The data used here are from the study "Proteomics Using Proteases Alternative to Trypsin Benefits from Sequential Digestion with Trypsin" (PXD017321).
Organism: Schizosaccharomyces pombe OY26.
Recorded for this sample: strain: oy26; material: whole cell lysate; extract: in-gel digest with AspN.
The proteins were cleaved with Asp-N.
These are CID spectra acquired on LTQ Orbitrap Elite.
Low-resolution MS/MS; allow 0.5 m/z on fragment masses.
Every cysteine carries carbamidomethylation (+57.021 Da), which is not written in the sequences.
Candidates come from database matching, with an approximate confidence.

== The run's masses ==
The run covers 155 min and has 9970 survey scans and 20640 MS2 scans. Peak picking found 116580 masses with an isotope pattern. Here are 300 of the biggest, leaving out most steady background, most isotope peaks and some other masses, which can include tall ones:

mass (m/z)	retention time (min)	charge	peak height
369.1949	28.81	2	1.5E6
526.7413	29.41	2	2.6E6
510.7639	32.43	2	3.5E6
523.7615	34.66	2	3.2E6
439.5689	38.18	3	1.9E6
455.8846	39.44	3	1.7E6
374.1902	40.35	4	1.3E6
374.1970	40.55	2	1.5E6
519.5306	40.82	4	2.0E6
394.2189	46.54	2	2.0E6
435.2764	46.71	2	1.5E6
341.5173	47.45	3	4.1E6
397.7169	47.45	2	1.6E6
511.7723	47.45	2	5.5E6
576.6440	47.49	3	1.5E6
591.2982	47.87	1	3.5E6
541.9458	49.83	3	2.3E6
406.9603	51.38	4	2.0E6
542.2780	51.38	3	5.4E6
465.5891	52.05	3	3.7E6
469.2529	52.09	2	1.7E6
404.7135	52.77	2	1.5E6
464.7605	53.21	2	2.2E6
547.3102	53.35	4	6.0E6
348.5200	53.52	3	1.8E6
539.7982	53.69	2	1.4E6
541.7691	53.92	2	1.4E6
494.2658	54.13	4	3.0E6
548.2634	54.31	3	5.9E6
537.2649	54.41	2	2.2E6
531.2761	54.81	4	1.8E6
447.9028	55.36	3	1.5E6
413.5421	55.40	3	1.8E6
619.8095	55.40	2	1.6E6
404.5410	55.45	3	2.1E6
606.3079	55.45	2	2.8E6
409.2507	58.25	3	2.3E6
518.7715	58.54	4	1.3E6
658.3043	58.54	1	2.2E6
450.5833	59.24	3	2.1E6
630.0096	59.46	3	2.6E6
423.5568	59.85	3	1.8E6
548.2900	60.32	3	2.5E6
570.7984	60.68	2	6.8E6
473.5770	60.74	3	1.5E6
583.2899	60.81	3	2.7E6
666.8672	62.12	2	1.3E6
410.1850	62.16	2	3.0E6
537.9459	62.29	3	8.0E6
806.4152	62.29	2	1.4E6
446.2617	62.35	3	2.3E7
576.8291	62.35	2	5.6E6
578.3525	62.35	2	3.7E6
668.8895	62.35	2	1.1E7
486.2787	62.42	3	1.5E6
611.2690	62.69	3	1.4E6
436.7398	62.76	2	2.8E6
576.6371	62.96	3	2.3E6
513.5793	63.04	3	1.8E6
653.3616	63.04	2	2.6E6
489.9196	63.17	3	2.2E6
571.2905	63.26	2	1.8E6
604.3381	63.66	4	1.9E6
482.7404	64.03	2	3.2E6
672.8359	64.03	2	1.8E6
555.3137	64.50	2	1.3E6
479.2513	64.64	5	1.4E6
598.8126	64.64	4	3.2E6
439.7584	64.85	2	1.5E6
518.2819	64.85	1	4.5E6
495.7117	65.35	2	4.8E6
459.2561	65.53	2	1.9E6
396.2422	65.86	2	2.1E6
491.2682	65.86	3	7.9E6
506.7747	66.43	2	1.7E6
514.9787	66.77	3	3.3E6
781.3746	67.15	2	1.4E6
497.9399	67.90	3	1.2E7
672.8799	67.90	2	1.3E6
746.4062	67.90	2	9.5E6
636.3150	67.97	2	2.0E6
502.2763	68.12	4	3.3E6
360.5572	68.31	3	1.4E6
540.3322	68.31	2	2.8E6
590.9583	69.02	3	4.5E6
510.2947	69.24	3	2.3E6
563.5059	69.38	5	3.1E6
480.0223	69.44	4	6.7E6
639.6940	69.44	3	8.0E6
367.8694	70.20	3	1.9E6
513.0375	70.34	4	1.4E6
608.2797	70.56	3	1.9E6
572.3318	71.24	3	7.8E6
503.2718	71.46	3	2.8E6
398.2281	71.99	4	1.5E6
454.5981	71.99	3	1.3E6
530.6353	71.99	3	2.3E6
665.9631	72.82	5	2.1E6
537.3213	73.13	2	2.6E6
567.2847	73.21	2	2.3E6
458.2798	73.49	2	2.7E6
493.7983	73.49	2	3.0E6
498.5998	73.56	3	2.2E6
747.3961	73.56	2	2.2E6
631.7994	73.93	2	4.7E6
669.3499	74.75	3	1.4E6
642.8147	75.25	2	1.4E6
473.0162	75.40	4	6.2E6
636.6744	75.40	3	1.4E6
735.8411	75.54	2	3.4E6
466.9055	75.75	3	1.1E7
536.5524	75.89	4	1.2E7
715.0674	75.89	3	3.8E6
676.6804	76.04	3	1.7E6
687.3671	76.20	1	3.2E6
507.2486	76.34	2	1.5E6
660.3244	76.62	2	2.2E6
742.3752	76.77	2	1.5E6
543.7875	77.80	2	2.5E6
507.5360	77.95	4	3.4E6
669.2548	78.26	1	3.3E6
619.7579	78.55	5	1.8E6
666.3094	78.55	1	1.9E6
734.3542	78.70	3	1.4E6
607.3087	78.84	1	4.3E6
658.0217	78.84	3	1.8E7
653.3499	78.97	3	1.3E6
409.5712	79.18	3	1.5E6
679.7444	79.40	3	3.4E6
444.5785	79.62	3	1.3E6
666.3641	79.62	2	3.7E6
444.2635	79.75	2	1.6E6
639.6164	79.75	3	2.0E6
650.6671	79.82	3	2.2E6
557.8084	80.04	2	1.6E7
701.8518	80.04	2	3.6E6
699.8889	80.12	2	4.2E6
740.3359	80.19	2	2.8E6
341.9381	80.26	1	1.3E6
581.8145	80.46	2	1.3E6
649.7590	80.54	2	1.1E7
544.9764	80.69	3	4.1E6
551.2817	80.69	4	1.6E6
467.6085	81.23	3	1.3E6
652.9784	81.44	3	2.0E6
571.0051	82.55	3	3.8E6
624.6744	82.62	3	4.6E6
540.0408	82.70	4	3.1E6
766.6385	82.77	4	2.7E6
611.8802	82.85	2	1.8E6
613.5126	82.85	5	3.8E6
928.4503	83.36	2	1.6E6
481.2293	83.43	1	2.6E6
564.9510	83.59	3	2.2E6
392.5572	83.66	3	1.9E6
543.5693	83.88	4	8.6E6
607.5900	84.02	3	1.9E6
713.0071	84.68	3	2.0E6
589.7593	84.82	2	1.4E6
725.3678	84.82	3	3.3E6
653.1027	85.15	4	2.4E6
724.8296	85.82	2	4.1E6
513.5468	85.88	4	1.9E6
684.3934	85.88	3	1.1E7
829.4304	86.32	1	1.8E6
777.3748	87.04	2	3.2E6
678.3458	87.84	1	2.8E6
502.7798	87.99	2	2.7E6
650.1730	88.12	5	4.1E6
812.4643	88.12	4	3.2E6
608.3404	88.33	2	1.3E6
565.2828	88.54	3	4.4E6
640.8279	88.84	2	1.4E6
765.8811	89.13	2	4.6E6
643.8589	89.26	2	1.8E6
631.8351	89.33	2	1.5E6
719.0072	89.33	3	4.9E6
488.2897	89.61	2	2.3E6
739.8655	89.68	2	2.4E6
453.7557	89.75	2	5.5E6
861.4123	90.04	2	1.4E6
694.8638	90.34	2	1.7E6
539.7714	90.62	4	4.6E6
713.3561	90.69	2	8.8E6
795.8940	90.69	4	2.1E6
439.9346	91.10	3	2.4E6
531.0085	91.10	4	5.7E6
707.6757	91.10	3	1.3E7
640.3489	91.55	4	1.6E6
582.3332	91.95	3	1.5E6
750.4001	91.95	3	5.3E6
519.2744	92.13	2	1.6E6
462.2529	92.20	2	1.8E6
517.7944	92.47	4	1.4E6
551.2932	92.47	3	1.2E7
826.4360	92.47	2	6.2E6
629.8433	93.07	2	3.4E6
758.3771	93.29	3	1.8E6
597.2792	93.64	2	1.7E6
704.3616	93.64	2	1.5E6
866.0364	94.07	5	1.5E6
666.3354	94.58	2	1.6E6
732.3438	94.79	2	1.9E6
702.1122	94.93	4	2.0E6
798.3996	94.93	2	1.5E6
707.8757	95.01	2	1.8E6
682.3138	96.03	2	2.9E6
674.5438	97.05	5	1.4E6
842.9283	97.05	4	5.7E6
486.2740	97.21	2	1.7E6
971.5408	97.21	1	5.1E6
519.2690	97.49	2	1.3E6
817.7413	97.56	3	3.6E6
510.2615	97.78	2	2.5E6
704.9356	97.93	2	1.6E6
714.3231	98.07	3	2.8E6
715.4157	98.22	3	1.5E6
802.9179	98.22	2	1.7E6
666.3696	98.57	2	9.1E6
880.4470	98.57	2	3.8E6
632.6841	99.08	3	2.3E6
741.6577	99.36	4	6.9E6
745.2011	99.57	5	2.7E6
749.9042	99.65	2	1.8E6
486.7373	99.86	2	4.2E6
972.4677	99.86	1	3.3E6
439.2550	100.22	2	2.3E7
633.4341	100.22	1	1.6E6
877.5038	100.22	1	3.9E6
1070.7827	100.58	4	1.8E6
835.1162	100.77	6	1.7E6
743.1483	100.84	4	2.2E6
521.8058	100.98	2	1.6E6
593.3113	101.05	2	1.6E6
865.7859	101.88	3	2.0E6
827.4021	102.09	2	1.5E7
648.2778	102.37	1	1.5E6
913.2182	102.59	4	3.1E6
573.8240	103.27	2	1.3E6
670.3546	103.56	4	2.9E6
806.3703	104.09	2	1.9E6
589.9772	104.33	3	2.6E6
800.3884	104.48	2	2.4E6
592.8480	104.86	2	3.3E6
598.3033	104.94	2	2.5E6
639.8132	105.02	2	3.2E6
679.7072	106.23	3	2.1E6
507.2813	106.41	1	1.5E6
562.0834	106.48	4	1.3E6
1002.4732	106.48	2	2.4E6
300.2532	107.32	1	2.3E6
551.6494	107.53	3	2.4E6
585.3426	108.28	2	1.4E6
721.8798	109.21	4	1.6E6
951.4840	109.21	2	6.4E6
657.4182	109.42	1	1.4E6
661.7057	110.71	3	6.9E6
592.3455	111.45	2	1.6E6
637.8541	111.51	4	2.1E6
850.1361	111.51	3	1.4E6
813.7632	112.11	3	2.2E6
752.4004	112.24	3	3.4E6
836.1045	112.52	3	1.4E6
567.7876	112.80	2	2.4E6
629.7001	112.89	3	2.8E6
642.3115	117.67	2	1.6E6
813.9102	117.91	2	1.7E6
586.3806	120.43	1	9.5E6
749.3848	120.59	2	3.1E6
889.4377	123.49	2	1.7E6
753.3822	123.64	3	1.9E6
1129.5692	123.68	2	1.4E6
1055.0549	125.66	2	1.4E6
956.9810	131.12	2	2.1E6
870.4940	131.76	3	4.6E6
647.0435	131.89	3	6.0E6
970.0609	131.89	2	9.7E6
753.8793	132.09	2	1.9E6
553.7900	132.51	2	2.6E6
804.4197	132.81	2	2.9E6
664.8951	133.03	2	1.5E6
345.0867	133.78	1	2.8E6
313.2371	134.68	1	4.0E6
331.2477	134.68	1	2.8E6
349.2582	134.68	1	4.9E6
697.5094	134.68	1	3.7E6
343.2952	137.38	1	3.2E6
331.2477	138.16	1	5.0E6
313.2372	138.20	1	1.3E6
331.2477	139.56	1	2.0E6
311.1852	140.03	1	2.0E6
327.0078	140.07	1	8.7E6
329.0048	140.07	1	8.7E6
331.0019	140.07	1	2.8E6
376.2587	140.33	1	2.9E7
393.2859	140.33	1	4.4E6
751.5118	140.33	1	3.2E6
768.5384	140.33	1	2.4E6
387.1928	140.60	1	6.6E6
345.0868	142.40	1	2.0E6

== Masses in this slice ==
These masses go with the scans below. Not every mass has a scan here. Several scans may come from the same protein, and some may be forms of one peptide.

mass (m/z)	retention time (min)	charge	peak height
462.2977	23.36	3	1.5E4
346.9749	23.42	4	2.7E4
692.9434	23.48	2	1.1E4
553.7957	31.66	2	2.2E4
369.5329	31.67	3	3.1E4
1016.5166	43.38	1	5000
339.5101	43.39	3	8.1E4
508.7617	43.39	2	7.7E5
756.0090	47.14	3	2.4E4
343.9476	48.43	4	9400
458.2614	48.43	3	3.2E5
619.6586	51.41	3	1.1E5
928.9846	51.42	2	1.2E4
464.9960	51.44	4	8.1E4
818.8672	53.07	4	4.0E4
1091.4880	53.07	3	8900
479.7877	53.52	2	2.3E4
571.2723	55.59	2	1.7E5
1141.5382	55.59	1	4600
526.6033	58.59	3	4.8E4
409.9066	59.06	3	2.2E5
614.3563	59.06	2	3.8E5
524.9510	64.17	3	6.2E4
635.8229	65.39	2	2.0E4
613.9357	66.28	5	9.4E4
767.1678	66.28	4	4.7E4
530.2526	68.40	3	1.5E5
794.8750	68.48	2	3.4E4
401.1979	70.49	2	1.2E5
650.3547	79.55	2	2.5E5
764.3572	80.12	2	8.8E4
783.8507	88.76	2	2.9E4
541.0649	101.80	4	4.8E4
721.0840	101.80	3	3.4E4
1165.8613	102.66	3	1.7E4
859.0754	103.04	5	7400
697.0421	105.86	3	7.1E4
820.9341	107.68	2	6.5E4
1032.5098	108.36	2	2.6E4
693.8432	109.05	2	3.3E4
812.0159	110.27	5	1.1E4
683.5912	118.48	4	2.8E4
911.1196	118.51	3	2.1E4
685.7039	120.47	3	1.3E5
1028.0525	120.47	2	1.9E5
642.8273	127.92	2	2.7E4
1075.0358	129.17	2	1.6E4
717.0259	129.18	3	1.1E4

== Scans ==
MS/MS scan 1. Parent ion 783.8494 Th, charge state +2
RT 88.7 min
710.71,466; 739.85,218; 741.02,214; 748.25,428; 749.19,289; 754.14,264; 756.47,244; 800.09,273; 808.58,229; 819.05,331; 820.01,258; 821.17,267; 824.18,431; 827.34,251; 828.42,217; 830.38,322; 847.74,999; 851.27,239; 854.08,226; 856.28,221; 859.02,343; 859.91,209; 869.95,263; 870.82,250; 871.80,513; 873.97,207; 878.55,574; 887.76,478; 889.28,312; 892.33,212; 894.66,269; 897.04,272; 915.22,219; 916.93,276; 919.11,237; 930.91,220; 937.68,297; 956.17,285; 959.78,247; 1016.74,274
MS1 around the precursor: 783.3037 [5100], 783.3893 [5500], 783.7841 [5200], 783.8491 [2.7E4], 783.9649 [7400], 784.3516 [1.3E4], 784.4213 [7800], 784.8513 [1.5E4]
Likeliest peptide: no reliable match

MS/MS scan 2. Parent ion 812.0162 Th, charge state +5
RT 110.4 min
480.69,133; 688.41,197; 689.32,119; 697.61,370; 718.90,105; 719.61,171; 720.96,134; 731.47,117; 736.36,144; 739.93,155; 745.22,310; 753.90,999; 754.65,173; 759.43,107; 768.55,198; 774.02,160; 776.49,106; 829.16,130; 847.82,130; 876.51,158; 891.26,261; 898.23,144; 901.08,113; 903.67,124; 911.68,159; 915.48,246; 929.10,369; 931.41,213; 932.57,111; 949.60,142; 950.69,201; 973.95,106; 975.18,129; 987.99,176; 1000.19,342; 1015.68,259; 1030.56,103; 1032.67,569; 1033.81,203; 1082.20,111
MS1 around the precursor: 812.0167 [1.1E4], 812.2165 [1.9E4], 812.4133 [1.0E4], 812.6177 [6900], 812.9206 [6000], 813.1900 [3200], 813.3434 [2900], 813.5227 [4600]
Likeliest peptide: DYLRQHFVSCRPWNLGSGTGSTVFQVLNAFSKAVGR as its M+1 isotope (0.60)
Peak labels: 768.55 -> y14(2+), 931.41 -> y9-H2O, 932.57 -> y9-H2O isotope, 949.60 -> y9, 1015.68 -> b16(2+), 1032.67 -> y29(3+)

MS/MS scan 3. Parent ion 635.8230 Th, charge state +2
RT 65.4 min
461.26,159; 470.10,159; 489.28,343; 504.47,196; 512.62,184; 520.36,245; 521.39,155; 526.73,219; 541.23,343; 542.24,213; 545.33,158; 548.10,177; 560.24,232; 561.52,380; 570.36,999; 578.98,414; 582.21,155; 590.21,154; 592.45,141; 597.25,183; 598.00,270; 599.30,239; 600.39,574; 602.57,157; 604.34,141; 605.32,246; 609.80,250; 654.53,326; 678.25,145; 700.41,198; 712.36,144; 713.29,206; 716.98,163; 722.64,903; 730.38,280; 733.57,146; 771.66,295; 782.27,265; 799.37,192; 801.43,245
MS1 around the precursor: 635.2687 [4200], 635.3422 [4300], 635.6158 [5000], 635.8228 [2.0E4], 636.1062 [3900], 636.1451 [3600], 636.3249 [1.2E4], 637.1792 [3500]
Likeliest peptide: DPEQALQRNSL (0.99)
Peak labels: 470.10 -> b4, 489.28 -> y4, 541.23 -> b5, 570.36 -> b10(2+), 599.30 -> y5-H2O, 712.36 -> y6-H2O, 730.38 -> y6, 782.27 -> b7, 801.43 -> y7

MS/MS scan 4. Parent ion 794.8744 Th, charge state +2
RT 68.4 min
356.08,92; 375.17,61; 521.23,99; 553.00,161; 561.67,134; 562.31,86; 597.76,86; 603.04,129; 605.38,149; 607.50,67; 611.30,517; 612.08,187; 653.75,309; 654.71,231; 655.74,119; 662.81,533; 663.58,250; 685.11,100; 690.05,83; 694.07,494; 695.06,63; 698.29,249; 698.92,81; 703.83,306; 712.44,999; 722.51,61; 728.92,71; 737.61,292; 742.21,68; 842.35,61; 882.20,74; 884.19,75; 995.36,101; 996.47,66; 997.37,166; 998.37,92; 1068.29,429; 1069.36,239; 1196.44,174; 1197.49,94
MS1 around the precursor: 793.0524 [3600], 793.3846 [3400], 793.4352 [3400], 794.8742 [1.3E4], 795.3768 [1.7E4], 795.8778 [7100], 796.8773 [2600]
Likeliest peptide: DSPESACHLAKQVF (0.99)
Peak labels: 375.17 -> y3-H2O, 521.23 -> y4, 662.81 -> b12(2+), 694.07 -> y12(2+), 712.44 -> b13(2+), 737.61 -> y13(2+), 842.35 -> y7, 884.19 -> b8, 997.37 -> b9, 998.37 -> b9 isotope, 1068.29 -> b10, 1069.36 -> b10 isotope, 1196.44 -> b11, 1197.49 -> b11 isotope

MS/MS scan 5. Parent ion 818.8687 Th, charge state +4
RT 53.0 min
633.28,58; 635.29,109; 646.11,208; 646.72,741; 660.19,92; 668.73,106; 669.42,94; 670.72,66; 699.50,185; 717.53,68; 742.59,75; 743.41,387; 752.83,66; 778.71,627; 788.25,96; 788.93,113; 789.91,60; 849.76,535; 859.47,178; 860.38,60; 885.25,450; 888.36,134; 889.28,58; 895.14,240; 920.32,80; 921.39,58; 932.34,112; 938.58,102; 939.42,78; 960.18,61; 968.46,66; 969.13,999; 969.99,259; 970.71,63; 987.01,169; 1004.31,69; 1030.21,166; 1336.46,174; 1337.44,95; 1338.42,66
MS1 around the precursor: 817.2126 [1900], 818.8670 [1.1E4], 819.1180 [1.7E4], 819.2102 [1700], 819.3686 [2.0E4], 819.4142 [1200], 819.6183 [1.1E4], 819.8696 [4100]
Likeliest peptide: DAEYNQSAKEEAPAAAAASENEHPEPKESTT (0.90)
Peak labels: 633.28 -> b11(2+), 646.72 -> y19(3+), 668.73 -> b12(2+), 699.50 -> y12(2+), 717.53 -> b13(2+), 752.83 -> b14(2+), 778.71 -> y14(2+), 788.25 -> b15(2+), 849.76 -> y16(2+), 859.47 -> b17(2+), 885.25 -> y17(2+), 888.36 -> y8, 889.28 -> y8 isotope, 895.14 -> b18(2+), 920.32 -> y18(2+), 932.34 -> y27(3+), 938.58 -> b19(2+), 960.18 -> y19-H2O(2+), 969.13 -> y19(2+), 1336.46 -> b12, 1337.44 -> b12 isotope

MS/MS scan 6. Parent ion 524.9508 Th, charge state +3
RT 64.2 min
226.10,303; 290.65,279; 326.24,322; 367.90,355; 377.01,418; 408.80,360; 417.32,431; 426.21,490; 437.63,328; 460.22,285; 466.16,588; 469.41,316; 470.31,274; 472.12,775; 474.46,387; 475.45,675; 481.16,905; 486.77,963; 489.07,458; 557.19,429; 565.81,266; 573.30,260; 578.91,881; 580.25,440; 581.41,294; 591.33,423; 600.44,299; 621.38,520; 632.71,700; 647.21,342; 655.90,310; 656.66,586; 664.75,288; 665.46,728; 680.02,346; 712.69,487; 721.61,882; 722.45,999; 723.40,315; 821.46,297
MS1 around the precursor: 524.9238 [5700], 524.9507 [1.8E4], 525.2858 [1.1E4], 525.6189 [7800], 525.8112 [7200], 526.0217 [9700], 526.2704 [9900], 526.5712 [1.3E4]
Likeliest peptide: DKAQHATVFDKSII (0.99)
Peak labels: 290.65 -> b5(2+), 326.24 -> b6(2+), 377.01 -> b7(2+), 426.21 -> b8(2+), 460.22 -> y4, 486.77 -> y13(3+), 557.19 -> b10(2+), 565.81 -> y10(2+), 580.25 -> b5, 621.38 -> b11(2+), 664.75 -> b12(2+), 721.61 -> b13(2+), 722.45 -> y6, 723.40 -> y6 isotope, 821.46 -> y7

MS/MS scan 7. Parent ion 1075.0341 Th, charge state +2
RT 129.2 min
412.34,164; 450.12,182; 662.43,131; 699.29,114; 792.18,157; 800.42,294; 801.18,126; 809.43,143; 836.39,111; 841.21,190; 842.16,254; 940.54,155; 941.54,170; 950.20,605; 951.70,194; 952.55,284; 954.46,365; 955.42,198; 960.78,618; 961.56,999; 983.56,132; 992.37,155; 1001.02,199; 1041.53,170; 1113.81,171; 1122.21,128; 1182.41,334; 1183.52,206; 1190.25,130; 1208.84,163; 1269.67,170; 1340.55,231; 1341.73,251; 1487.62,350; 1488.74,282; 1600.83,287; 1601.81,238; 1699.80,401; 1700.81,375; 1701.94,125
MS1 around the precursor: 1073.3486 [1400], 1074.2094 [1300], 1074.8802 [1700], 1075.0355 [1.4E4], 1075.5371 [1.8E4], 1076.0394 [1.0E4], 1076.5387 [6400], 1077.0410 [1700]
Likeliest peptide: DLPEGKWNELSAFLVQATM (0.99)
Peak labels: 450.12 -> y4, 662.43 -> y6, 809.43 -> y7, 940.54 -> b8, 950.20 -> b17(2+), 960.78 -> y17(2+), 1182.41 -> b10, 1183.52 -> b10 isotope, 1269.67 -> b11, 1340.55 -> b12, 1487.62 -> b13, 1488.74 -> b13 isotope, 1600.83 -> b14, 1601.81 -> b14 isotope, 1699.80 -> b15, 1700.81 -> b15 isotope

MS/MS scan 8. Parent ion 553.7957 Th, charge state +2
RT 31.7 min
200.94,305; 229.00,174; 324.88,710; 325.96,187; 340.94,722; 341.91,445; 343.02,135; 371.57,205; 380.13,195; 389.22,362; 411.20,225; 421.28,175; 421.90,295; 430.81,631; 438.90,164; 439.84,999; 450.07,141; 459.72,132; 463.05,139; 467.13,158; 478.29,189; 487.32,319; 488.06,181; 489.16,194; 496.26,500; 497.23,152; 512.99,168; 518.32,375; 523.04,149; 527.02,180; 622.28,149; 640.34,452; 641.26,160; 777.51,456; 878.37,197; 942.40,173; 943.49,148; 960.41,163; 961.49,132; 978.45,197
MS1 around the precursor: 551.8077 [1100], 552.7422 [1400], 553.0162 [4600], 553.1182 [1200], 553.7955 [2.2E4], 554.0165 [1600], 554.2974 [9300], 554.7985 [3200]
Likeliest peptide: DLTHTKTYK (0.99)
Peak labels: 200.94 -> a2, 229.00 -> b2, 389.22 -> y6(2+), 411.20 -> y3, 439.84 -> y7(2+), 467.13 -> b4, 496.26 -> y8(2+), 622.28 -> y5-H2O, 640.34 -> y5, 641.26 -> y5 isotope, 777.51 -> y6, 878.37 -> y7, 942.40 -> b8-H2O, 960.41 -> b8

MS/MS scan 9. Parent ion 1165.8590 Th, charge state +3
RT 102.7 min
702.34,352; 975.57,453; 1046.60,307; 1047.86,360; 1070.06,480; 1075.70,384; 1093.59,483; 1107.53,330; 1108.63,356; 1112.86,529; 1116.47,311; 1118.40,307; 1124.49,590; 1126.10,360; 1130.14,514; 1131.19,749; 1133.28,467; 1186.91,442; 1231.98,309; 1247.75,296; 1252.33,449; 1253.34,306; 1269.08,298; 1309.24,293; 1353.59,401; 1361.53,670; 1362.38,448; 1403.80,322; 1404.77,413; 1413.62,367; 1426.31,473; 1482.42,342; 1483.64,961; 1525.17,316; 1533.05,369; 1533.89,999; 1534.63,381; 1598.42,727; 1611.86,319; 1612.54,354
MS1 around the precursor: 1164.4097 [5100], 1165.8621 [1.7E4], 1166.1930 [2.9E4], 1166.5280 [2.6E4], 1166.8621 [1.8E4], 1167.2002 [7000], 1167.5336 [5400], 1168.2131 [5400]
Likeliest peptide: DSVETNEEENDEELEKAMGVNSAIAMEKEIAA (0.90)
Peak labels: 702.34 -> y20(3+) or y14(2+), 975.57 -> y9, 1046.60 -> y10, 1075.70 -> b19(2+), 1133.28 -> y11, 1231.98 -> y23(2+), 1247.75 -> y12, 1361.53 -> y25(2+), 1403.80 -> y14, 1533.05 -> y28(2+), 1534.63 -> y15, 1611.86 -> b29(2+)

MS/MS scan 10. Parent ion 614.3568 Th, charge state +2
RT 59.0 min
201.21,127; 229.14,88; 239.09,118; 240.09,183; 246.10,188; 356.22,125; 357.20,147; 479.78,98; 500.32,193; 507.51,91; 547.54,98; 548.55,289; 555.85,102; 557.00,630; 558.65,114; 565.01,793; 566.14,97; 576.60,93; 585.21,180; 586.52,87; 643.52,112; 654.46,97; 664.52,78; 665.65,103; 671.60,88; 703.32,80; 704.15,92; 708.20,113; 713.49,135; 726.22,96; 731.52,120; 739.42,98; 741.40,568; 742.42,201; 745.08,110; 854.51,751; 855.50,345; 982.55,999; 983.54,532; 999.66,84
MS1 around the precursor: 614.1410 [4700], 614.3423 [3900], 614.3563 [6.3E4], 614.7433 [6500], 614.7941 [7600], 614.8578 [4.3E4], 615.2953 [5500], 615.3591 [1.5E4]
Likeliest peptide: DLAERGVIQKV (0.99)
Peak labels: 201.21 -> a2, 229.14 -> b2, 246.10 -> y2, 356.22 -> y3-H2O, 357.20 -> y3-NH3, 500.32 -> y9(2+), 557.00 -> y10(2+), 585.21 -> b5, 586.52 -> y5, 643.52 -> y6, 741.40 -> b7, 742.42 -> b7 isotope, 854.51 -> b8, 855.50 -> b8 isotope, 982.55 -> b9, 983.54 -> b9 isotope, 999.66 -> y9

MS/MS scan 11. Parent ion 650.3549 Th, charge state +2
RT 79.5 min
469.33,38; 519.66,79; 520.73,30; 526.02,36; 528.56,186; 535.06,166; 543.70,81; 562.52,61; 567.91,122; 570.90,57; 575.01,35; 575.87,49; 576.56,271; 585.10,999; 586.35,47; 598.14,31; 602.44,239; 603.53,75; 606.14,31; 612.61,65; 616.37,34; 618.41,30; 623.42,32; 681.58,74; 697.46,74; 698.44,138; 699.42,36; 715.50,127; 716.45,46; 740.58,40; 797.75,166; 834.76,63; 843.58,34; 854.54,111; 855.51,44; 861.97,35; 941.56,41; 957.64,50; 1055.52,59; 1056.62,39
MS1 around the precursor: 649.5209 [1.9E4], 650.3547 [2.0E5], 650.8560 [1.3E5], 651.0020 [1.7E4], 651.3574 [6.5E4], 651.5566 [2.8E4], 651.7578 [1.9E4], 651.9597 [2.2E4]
Likeliest peptide: DVQNQIRSNLL (0.99)
Peak labels: 528.56 -> b9(2+), 543.70 -> y9(2+), 585.10 -> b10(2+), 602.44 -> y5, 603.53 -> y5 isotope, 697.46 -> y6-H2O, 698.44 -> b6, 699.42 -> b6 isotope, 715.50 -> y6, 716.45 -> y6 isotope, 843.58 -> y7, 854.54 -> b7, 855.51 -> b7 isotope, 941.56 -> b8, 957.64 -> y8, 1055.52 -> b9, 1056.62 -> b9 isotope

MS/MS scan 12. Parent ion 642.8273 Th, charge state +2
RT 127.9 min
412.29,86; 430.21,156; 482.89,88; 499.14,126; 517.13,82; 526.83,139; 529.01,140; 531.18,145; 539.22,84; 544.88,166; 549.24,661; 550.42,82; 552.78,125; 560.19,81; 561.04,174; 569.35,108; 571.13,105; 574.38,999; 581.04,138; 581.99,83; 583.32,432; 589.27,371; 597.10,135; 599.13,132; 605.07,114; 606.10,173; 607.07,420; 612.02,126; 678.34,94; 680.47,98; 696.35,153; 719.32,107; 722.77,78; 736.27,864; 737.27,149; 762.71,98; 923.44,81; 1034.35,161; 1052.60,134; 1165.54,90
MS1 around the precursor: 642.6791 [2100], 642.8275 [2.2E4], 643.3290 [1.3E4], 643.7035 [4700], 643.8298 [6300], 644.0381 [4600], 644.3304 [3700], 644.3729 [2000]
Likeliest peptide: DFVNLFSQTIT (0.99)
Peak labels: 549.24 -> y5, 550.42 -> y5 isotope, 589.27 -> b5, 678.34 -> y6-H2O, 696.35 -> y6, 719.32 -> b6-NH3, 736.27 -> b6, 737.27 -> b6 isotope, 923.44 -> y8, 1052.60 -> b9, 1165.54 -> b10

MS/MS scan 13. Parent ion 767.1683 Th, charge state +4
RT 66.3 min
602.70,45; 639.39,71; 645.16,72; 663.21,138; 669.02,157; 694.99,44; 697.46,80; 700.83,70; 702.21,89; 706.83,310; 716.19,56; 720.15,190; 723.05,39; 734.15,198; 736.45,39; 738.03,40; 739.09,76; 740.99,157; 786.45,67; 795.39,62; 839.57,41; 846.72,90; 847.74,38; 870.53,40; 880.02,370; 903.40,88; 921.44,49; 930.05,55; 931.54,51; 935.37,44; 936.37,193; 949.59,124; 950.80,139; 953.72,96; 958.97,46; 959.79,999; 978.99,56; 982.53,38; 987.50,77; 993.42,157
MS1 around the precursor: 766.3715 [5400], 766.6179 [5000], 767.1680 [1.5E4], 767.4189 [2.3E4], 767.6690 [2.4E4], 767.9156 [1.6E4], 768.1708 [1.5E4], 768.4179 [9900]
Likeliest peptide: DLAERGVIQKVDQHSKQAIYTRVPAATA (0.99)
Peak labels: 669.02 -> b18(3+), 706.83 -> b19(3+), 739.09 -> y14(2+), 795.39 -> b14(2+), 846.72 -> b22(3+), 880.02 -> y24(3+), 903.40 -> b16(2+), 931.54 -> y9-H2O, 949.59 -> y9, 982.53 -> b9

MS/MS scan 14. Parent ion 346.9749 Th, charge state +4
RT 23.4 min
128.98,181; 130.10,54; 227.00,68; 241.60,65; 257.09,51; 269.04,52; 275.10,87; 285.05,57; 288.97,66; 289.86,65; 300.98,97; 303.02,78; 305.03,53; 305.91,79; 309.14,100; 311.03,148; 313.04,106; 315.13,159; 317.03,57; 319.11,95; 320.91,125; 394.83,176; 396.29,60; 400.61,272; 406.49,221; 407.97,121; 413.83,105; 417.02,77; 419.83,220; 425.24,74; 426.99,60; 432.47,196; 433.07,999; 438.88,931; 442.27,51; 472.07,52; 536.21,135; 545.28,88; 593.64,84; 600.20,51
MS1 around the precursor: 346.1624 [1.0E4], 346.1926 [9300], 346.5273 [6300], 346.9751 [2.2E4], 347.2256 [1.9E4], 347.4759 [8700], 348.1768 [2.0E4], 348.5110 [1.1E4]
Likeliest peptide: APKKKWSKGKVK (0.99)
Peak labels: 319.11 -> b8(3+), 406.49 -> y10(3+), 413.83 -> b7(2+) or b11(3+), 417.02 -> y7(2+), 425.24 -> b4, 438.88 -> y11(3+), 545.28 -> y9(2+)

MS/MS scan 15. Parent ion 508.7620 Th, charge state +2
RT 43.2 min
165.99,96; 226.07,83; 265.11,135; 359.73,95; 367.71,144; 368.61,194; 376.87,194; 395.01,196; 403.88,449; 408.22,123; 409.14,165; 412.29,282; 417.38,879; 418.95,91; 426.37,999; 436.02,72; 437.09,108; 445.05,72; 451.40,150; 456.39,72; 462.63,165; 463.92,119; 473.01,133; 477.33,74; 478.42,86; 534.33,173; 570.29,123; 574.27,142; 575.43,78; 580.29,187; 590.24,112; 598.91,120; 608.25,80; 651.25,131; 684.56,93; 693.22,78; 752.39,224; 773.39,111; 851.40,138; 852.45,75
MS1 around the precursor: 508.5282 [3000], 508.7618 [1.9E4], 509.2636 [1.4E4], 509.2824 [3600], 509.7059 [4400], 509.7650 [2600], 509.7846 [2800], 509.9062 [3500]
Compared with scan 6, this peptide measures about 556.32 Da lighter. Shared peaks include that scan's b5, b7(2+) and b8(2+). Shifted by that mass: scan 6's y6 to 165.99 (y1 here), y7 to 265.11 (y2 here).
Likeliest peptide: DKAQHATVF (0.99)
Peak labels: 165.99 -> y1, 226.07 -> b2-H2O, 265.11 -> y2, 376.87 -> b7(2+), 417.38 -> b8-H2O(2+), 426.37 -> b8(2+), 437.09 -> y4, 451.40 -> y8(2+), 574.27 -> y5, 580.29 -> b5, 651.25 -> b6, 752.39 -> b7, 773.39 -> y7, 851.40 -> b8, 852.45 -> b8 isotope

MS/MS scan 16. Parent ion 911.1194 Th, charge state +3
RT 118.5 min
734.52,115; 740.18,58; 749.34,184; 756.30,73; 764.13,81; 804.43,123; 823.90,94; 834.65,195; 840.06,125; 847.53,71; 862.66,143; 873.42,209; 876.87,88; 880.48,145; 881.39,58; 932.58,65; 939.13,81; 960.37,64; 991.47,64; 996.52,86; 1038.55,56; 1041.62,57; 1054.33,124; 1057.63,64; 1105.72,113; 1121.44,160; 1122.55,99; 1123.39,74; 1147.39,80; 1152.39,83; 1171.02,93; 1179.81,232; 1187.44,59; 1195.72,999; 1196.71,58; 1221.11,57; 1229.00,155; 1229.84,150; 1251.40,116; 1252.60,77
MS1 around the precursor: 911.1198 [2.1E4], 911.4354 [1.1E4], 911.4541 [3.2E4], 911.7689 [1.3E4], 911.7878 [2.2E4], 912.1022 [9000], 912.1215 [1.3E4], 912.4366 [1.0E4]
Likeliest peptide: DDYEKLCEVVMEVLQKQHIVQAG (0.99)
Peak labels: 756.30 -> b12(2+), 764.13 -> b6, 834.65 -> y21(3+), 840.06 -> y15(2+), 862.66 -> b14(2+) or b21(3+), 880.48 -> y8, 881.39 -> y8 isotope, 991.47 -> y9-NH3, 1054.33 -> b17(2+), 1121.44 -> y10, 1122.55 -> y10 isotope, 1152.39 -> b9, 1179.81 -> b19(2+), 1229.00 -> b20(2+), 1251.40 -> b10, 1252.60 -> b10 isotope

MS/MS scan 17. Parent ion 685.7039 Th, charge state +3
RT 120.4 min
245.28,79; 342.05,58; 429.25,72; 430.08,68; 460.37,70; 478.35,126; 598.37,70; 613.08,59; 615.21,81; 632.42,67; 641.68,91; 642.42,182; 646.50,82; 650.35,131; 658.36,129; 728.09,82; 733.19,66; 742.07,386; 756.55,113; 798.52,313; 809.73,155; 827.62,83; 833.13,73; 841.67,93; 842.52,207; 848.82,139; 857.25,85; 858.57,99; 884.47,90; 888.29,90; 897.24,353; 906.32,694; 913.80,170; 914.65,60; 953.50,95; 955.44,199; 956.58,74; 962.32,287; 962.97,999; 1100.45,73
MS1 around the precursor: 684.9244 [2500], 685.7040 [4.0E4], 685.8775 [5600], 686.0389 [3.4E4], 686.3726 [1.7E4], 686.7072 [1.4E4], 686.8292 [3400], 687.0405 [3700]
Likeliest peptide: DILSERIGAPTAEEISQLL (0.99)
Peak labels: 245.28 -> y2, 342.05 -> b3, 429.25 -> b4, 460.37 -> y4, 478.35 -> b9(2+), 613.08 -> b12(2+), 742.07 -> b14(2+), 798.52 -> b15(2+), 827.62 -> b7, 833.13 -> b16-H2O(2+), 857.25 -> y16(2+), 884.47 -> b8, 897.24 -> b17-H2O(2+), 906.32 -> b17(2+), 913.80 -> y17(2+), 953.50 -> b18-H2O(2+), 955.44 -> b9, 956.58 -> b9 isotope, 962.97 -> b18(2+), 1100.45 -> y10

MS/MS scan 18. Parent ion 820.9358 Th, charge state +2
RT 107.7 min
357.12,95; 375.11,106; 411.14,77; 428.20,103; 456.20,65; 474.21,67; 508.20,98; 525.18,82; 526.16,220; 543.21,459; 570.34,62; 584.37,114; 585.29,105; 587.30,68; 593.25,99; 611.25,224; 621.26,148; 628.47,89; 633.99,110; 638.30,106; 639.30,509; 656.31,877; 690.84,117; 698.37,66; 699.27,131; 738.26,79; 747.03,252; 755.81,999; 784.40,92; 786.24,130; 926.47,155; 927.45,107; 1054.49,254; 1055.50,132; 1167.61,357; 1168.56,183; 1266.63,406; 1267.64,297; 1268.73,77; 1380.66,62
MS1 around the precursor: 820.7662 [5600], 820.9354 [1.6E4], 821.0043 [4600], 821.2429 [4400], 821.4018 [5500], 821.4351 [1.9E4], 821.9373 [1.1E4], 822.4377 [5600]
Likeliest peptide: DEALRNLNQIVNEL (0.99)
Peak labels: 357.12 -> y3-H2O, 375.11 -> y3, 411.14 -> b4-H2O, 456.20 -> y4-H2O, 474.21 -> y4, 570.34 -> y5-NH3, 584.37 -> b10(2+), 585.29 -> b5, 587.30 -> y5, 633.99 -> b11(2+), 690.84 -> b12(2+), 698.37 -> y6-NH3, 699.27 -> b6, 755.81 -> b13(2+), 784.40 -> a7, 926.47 -> b8, 927.45 -> b8 isotope, 1054.49 -> b9, 1055.50 -> b9 isotope, 1167.61 -> b10, 1168.56 -> b10 isotope, 1266.63 -> b11, 1267.64 -> b11 isotope, 1380.66 -> b12

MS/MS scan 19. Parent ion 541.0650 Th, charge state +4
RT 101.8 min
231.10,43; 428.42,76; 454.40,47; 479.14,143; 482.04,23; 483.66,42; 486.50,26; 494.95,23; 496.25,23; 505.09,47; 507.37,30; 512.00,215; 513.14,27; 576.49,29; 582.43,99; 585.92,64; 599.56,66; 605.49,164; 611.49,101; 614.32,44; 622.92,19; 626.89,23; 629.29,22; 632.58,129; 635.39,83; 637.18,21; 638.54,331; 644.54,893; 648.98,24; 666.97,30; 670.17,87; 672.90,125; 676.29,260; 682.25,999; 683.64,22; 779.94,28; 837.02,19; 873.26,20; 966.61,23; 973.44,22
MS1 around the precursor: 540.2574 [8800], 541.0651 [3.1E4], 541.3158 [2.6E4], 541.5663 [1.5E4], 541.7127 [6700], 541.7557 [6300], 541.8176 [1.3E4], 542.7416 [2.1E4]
Likeliest peptide: DRINKEVPAFKFISVSVLV (0.99)
Peak labels: 231.10 -> y2, 428.42 -> b7(2+), 496.25 -> y9(2+), 512.00 -> b9(2+), 582.43 -> b15(3+), 585.92 -> b10(2+), 605.49 -> y11(2+), 611.49 -> b16(3+), 638.54 -> b17-H2O(3+), 644.54 -> b17(3+), 682.25 -> b18(3+), 779.94 -> b13(2+), 873.26 -> b15(2+)

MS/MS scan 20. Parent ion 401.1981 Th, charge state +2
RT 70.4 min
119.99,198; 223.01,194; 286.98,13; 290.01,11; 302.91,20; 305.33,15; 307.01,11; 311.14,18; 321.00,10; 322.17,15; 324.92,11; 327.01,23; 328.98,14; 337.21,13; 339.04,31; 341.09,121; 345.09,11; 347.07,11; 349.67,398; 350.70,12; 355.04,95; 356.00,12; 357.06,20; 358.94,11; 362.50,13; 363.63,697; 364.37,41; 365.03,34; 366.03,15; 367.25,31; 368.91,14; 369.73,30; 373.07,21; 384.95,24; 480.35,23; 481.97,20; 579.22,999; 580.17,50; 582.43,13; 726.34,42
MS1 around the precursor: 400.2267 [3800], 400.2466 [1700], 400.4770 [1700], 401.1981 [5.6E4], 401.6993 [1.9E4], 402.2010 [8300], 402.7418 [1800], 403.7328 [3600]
Likeliest peptide: DHLNVFG (0.80); or HLNDVFG (0.10)
More than one sequence is compatible with the scan.
Peak labels (top candidate): 119.99 -> Imm-F, 223.01 -> y2, 363.63 -> b6(2+), 480.35 -> b4, 579.22 -> b5, 580.17 -> b5 isotope, 726.34 -> b6

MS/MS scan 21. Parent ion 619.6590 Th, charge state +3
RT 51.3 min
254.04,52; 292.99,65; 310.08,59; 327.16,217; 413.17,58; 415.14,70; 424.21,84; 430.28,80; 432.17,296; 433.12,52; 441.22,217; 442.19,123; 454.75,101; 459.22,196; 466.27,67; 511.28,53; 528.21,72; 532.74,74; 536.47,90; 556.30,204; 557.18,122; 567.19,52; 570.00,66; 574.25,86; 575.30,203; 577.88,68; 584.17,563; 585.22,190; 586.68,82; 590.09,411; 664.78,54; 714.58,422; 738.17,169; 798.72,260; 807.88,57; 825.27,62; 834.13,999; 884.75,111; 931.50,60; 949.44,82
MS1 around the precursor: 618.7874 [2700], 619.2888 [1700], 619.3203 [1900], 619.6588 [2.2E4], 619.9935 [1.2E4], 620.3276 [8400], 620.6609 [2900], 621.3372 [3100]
Likeliest peptide: DQHSKQAIYTRVPAATA (0.99)
Peak labels: 430.28 -> y5, 454.75 -> b8(2+), 466.27 -> y9-H2O(2+), 511.28 -> y6-H2O, 536.47 -> b9(2+), 556.30 -> b15(3+), 567.19 -> y11(2+), 577.88 -> b10-H2O(2+), 586.68 -> b10(2+), 590.09 -> b16(3+), 664.78 -> b11(2+), 714.58 -> b12(2+), 798.72 -> b14(2+) or y15-H2O(2+), 834.13 -> b15(2+), 884.75 -> b16(2+), 931.50 -> y9-H2O, 949.44 -> y9

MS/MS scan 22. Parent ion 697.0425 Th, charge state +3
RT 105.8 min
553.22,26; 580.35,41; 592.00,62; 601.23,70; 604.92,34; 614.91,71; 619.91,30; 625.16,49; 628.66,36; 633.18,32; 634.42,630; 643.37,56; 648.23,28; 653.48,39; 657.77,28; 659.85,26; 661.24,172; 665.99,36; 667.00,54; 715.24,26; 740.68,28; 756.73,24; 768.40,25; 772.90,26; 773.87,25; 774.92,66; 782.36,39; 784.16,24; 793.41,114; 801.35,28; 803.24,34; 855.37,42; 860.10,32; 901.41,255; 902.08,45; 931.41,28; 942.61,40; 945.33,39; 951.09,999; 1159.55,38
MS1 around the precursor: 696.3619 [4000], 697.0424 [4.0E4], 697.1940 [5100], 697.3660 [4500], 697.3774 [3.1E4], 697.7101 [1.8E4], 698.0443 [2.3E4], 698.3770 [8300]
Likeliest peptide: DILRNFAESIKTCGPVVLG (0.90)
Peak labels: 580.35 -> b10(2+), 634.42 -> b17(3+), 774.92 -> b13(2+), 901.41 -> b16(2+), 951.09 -> b17(2+), 1159.55 -> b10

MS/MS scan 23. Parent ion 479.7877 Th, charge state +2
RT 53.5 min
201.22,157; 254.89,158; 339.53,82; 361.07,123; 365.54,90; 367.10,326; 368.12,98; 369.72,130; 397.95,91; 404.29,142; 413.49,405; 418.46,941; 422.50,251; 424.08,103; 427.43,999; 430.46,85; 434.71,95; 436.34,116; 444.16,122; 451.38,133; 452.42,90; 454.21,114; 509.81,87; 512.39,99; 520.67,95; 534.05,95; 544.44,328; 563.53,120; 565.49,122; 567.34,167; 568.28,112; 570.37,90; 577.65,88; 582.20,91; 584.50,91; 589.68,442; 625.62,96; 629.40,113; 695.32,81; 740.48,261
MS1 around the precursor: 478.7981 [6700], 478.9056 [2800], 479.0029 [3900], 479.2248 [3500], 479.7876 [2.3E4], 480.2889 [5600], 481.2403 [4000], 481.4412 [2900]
Likeliest peptide: DLLRNKLS (0.80)
Peak labels: 201.22 -> a2 or y2-H2O, 413.49 -> y7-H2O(2+), 422.50 -> y7(2+), 427.43 -> b7(2+), 740.48 -> b6

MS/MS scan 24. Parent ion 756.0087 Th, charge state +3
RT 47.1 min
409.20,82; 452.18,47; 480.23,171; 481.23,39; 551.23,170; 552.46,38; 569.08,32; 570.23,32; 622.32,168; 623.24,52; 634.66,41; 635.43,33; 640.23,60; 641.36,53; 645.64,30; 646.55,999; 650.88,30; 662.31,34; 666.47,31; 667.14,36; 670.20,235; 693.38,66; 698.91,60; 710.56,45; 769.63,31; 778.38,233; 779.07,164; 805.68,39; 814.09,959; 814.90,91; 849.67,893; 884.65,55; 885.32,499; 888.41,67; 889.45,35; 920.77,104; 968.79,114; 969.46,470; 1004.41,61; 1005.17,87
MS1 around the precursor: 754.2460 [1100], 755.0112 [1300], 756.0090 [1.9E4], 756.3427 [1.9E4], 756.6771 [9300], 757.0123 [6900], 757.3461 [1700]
Compared with scan 5, the neutral mass is about 1006.44 Da lighter. The peaks in common include scan 5's y8, y14(2+), y16(2+), y17(2+), y18(2+), y19(2+) and y19(3+).
Likeliest peptide: EEAPAAAAASENEHPEPKESTT (0.99)
Peak labels: 409.20 -> b4-H2O, 480.23 -> b5-H2O, 481.23 -> b5-H2O isotope, 551.23 -> b6-H2O, 622.32 -> b7-H2O, 623.24 -> b7-H2O isotope, 640.23 -> b7, 646.55 -> y19(3+), 662.31 -> y6, 670.20 -> y20(3+), 693.38 -> b8-H2O, 778.38 -> y14(2+), 814.09 -> y15(2+), 849.67 -> y16(2+), 885.32 -> y17(2+), 888.41 -> y8, 889.45 -> y8 isotope, 920.77 -> y18(2+), 968.79 -> y19(2+), 1004.41 -> y20(2+)

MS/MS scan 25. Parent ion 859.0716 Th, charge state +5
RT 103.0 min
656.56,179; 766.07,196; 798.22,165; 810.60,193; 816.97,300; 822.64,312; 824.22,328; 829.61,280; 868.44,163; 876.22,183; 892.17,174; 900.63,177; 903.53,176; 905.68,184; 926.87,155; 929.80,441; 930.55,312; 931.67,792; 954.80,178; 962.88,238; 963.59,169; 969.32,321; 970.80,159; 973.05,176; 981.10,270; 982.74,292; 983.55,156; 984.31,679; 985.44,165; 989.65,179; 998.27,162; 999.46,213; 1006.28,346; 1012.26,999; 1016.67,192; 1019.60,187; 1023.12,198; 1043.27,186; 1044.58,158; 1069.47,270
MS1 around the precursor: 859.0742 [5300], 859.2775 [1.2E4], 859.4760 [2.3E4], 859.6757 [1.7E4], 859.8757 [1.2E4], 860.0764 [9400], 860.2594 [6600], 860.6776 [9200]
Likeliest peptide: unknown

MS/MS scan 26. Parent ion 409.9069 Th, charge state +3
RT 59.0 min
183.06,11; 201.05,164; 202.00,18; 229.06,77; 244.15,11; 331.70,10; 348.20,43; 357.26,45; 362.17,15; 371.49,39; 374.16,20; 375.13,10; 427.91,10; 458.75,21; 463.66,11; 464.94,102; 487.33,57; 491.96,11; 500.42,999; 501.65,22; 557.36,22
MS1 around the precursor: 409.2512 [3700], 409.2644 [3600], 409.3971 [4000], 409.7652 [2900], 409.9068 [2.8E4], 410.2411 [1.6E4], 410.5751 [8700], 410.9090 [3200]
Likeliest peptide: DLAERGVIQKV (0.99)
Peak labels: 201.05 -> a2, 357.26 -> y3-NH3, 464.94 -> y8(2+), 487.33 -> y4, 500.42 -> y9(2+)

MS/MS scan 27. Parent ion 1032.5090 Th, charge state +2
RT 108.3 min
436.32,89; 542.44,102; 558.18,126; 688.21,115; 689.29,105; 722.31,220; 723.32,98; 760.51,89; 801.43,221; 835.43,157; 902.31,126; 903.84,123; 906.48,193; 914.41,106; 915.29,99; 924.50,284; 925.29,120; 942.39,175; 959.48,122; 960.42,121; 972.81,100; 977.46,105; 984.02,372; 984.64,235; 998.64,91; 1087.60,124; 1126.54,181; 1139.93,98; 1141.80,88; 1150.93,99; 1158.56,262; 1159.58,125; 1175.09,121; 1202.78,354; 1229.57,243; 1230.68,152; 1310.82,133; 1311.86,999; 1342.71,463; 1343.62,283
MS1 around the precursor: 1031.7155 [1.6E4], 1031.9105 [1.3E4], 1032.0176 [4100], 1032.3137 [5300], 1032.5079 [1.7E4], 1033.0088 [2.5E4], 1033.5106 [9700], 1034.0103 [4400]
Likeliest peptide: DTPDIKSCVAAAIGSAAFAAQ (0.90)
Peak labels: 436.32 -> y4, 722.31 -> y8, 723.32 -> y8 isotope, 835.43 -> y9, 906.48 -> y10, 959.48 -> y11-H2O or b20(2+), 977.46 -> y11, 1087.60 -> b10, 1158.56 -> b11, 1159.58 -> b11 isotope, 1229.57 -> b12, 1230.68 -> b12 isotope, 1342.71 -> b13, 1343.62 -> b13 isotope

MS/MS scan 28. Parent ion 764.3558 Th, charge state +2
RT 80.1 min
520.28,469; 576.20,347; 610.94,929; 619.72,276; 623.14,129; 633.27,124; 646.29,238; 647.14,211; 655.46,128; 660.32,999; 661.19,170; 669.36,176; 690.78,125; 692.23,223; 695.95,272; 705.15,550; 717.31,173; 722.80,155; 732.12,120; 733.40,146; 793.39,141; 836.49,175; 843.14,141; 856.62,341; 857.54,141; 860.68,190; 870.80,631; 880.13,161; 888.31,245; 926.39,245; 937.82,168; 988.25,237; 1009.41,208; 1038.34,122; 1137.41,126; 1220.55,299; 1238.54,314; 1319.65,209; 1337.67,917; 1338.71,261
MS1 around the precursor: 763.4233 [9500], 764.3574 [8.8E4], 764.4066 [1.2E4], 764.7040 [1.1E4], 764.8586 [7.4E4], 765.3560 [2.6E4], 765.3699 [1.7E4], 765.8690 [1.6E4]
Likeliest peptide: DTLEEEYEKTVAT (0.99)
Peak labels: 669.36 -> b11(2+), 705.15 -> b12(2+), 717.31 -> b6, 793.39 -> y7-H2O, 1009.41 -> b8, 1137.41 -> b9, 1220.55 -> b10-H2O, 1238.54 -> b10, 1319.65 -> b11-H2O, 1337.67 -> b11, 1338.71 -> b11 isotope

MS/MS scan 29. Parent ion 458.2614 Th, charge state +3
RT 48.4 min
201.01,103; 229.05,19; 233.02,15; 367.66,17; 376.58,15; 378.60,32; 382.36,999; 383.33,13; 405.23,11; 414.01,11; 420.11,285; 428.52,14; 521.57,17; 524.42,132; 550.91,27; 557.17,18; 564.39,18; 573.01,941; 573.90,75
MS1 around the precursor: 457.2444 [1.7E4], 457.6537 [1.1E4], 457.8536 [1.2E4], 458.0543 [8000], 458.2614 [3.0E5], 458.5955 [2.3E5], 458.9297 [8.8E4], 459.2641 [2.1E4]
Likeliest peptide: DLPYKVTPRRAG (0.85)
Peak labels: 201.01 -> a2, 378.60 -> y7(2+), 382.36 -> y10(3+), 420.11 -> y11(3+), 524.42 -> y9(2+), 573.01 -> y10(2+)

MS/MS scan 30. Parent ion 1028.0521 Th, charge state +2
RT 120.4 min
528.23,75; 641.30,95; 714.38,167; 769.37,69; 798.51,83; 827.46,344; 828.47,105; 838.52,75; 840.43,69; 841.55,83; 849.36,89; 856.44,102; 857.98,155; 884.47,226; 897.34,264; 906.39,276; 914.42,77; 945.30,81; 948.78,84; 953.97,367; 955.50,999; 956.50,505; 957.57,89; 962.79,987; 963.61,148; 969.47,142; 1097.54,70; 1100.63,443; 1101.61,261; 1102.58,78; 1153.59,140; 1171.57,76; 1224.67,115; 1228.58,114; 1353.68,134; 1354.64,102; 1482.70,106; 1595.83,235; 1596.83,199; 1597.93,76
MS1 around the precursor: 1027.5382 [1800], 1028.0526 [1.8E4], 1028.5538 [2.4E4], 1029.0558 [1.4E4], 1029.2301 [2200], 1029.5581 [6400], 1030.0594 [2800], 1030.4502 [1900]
The same neutral mass as scan 17, in a different charge state and at about the same time. Shared peaks include scan 17's b7, b8, b9, b15(2+), b18(2+) and y10.
Likeliest peptide: DILSERIGAPTAEEISQLL (0.99)
Peak labels: 714.38 -> b6, 798.51 -> b15(2+), 827.46 -> b7, 828.47 -> b7 isotope, 856.44 -> a8, 884.47 -> b8, 914.42 -> y17(2+), 955.50 -> b9, 956.50 -> b9 isotope, 962.79 -> b18(2+), 1100.63 -> y10, 1101.61 -> y10 isotope, 1153.59 -> b11, 1171.57 -> y11, 1224.67 -> b12, 1228.58 -> y12, 1353.68 -> b13, 1354.64 -> b13 isotope, 1482.70 -> b14, 1595.83 -> b15, 1596.83 -> b15 isotope

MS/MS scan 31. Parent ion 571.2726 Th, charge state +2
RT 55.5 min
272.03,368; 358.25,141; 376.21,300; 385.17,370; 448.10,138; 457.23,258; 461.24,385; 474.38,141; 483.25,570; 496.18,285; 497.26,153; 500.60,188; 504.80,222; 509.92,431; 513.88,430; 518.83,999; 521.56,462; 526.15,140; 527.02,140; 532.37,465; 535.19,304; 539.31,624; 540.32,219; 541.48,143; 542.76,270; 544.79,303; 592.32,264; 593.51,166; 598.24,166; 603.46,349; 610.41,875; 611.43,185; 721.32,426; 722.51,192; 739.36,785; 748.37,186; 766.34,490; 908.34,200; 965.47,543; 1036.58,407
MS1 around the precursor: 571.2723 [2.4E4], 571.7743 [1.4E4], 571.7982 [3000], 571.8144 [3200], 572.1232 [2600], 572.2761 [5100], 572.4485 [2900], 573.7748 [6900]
Likeliest peptide: DSSLEAYKAAS (0.99)
Peak labels: 272.03 -> b3-H2O, 358.25 -> y4-H2O, 376.21 -> y4, 385.17 -> b4-H2O, 483.25 -> b9(2+), 504.80 -> y10-H2O(2+), 513.88 -> y10(2+), 518.83 -> b10(2+), 532.37 -> b5, 539.31 -> y5, 540.32 -> y5 isotope, 592.32 -> y6-H2O, 610.41 -> y6, 611.43 -> y6 isotope, 739.36 -> y7, 748.37 -> b7-H2O, 766.34 -> b7, 965.47 -> b9, 1036.58 -> b10

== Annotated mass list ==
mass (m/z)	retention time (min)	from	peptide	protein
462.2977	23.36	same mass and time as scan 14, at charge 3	APKKKWSKGKVK	rps2502 (or a close relative)
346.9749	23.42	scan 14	APKKKWSKGKVK	rps2502 (or a close relative)
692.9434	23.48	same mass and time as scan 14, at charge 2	APKKKWSKGKVK	rps2502 (or a close relative)
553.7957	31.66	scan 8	DLTHTKTYK	uge1
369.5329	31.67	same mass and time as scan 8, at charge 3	DLTHTKTYK	uge1
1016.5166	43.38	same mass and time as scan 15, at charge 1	DKAQHATVF	rps2502 (or a close relative)
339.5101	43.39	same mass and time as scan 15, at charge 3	DKAQHATVF	rps2502 (or a close relative)
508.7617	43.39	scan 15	DKAQHATVF	rps2502 (or a close relative)
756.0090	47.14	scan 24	EEAPAAAAASENEHPEPKESTT	rad25
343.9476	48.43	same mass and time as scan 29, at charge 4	DLPYKVTPRRAG	uge1
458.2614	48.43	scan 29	DLPYKVTPRRAG	uge1
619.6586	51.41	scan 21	DQHSKQAIYTRVPAATA	rps2502
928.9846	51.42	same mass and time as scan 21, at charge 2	DQHSKQAIYTRVPAATA	rps2502
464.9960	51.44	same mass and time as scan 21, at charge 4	DQHSKQAIYTRVPAATA	rps2502
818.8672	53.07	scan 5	DAEYNQSAKEEAPAAAAASENEHPEPKESTT	rad25
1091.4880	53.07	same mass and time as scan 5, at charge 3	DAEYNQSAKEEAPAAAAASENEHPEPKESTT	rad25
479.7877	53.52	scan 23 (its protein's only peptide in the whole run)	DLLRNKLS (uncertain)	SPCC965.04c, if the peptide is right (rests on one peptide)
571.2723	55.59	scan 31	DSSLEAYKAAS	rad25
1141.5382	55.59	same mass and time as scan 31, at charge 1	DSSLEAYKAAS	rad25
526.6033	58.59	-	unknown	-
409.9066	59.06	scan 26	DLAERGVIQKV	rps2502 (or a close relative)
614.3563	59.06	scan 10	DLAERGVIQKV	rps2502 (or a close relative)
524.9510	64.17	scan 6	DKAQHATVFDKSII	rps2502 (or a close relative)
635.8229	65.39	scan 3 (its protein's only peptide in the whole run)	DPEQALQRNSL	SPBC3B8.06 (rests on one peptide)
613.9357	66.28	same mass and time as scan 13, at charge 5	DLAERGVIQKVDQHSKQAIYTRVPAATA	rps2502
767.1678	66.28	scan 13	DLAERGVIQKVDQHSKQAIYTRVPAATA	rps2502
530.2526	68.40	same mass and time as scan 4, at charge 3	DSPESACHLAKQVF	rad25
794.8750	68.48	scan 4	DSPESACHLAKQVF	rad25
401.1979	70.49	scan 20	DHLNVFG (uncertain)	uge1, if the peptide is right
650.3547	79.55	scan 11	DVQNQIRSNLL	kap123
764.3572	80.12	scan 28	DTLEEEYEKTVAT	kap123
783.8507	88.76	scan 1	unknown	-
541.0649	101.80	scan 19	DRINKEVPAFKFISVSVLV	rps2502 (or a close relative)
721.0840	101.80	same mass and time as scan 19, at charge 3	DRINKEVPAFKFISVSVLV	rps2502 (or a close relative)
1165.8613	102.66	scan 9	DSVETNEEENDEELEKAMGVNSAIAMEKEIAA	kap123
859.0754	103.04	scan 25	unknown	-
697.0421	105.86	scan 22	DILRNFAESIKTCGPVVLG	kap123
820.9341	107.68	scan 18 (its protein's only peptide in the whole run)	DEALRNLNQIVNEL	rpn9 (rests on one peptide)
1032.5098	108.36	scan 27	DTPDIKSCVAAAIGSAAFAAQ	kap123
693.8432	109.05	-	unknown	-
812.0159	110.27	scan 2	DYLRQHFVSCRPWNLGSGTGSTVFQVLNAFSKAVGR as its M+1 isotope (uncertain)	uge1, if the peptide is right
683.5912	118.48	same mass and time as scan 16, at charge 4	DDYEKLCEVVMEVLQKQHIVQAG	kap123
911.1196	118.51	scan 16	DDYEKLCEVVMEVLQKQHIVQAG	kap123
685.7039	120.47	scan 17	DILSERIGAPTAEEISQLL	kap123
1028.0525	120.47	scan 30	DILSERIGAPTAEEISQLL	kap123
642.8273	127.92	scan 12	DFVNLFSQTIT	kap123
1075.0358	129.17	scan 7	DLPEGKWNELSAFLVQATM	kap123
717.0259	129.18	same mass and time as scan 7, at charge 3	DLPEGKWNELSAFLVQATM	kap123

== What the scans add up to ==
- Scans 4, 5, 24 and 31: 4 peptides of Checkpoint signal transducer rad25 (rad25, P42657). These scans cover residues 147-157, 187-200 and 235-265 of its 270 residues.
- Scans 6, 10, 13, 14, 15, 19, 21 and 26: 7 peptides of Small ribosomal subunit protein eS25A (rps2502, P79009). These scans cover residues 2-46 and 62-89 of its 89 residues. 5 of the peptides could also come from a close relative.
- Scans 7, 9, 11, 12, 16, 17, 22, 27, 28 and 30: 9 peptides of Probable importin subunit beta-4 (kap123, O60100). These scans cover residues 79-89, 115-133, 163-173, 479-499, 610-660 and 747-801 of its 1067 residues.
- Scans 8 and 29: 2 peptides of UDP-glucose 4-epimerase uge1 (uge1, Q9Y7X5). These scans cover residues 293-304 and 347-355 of its 355 residues. Scans 2 and 20 may belong here too.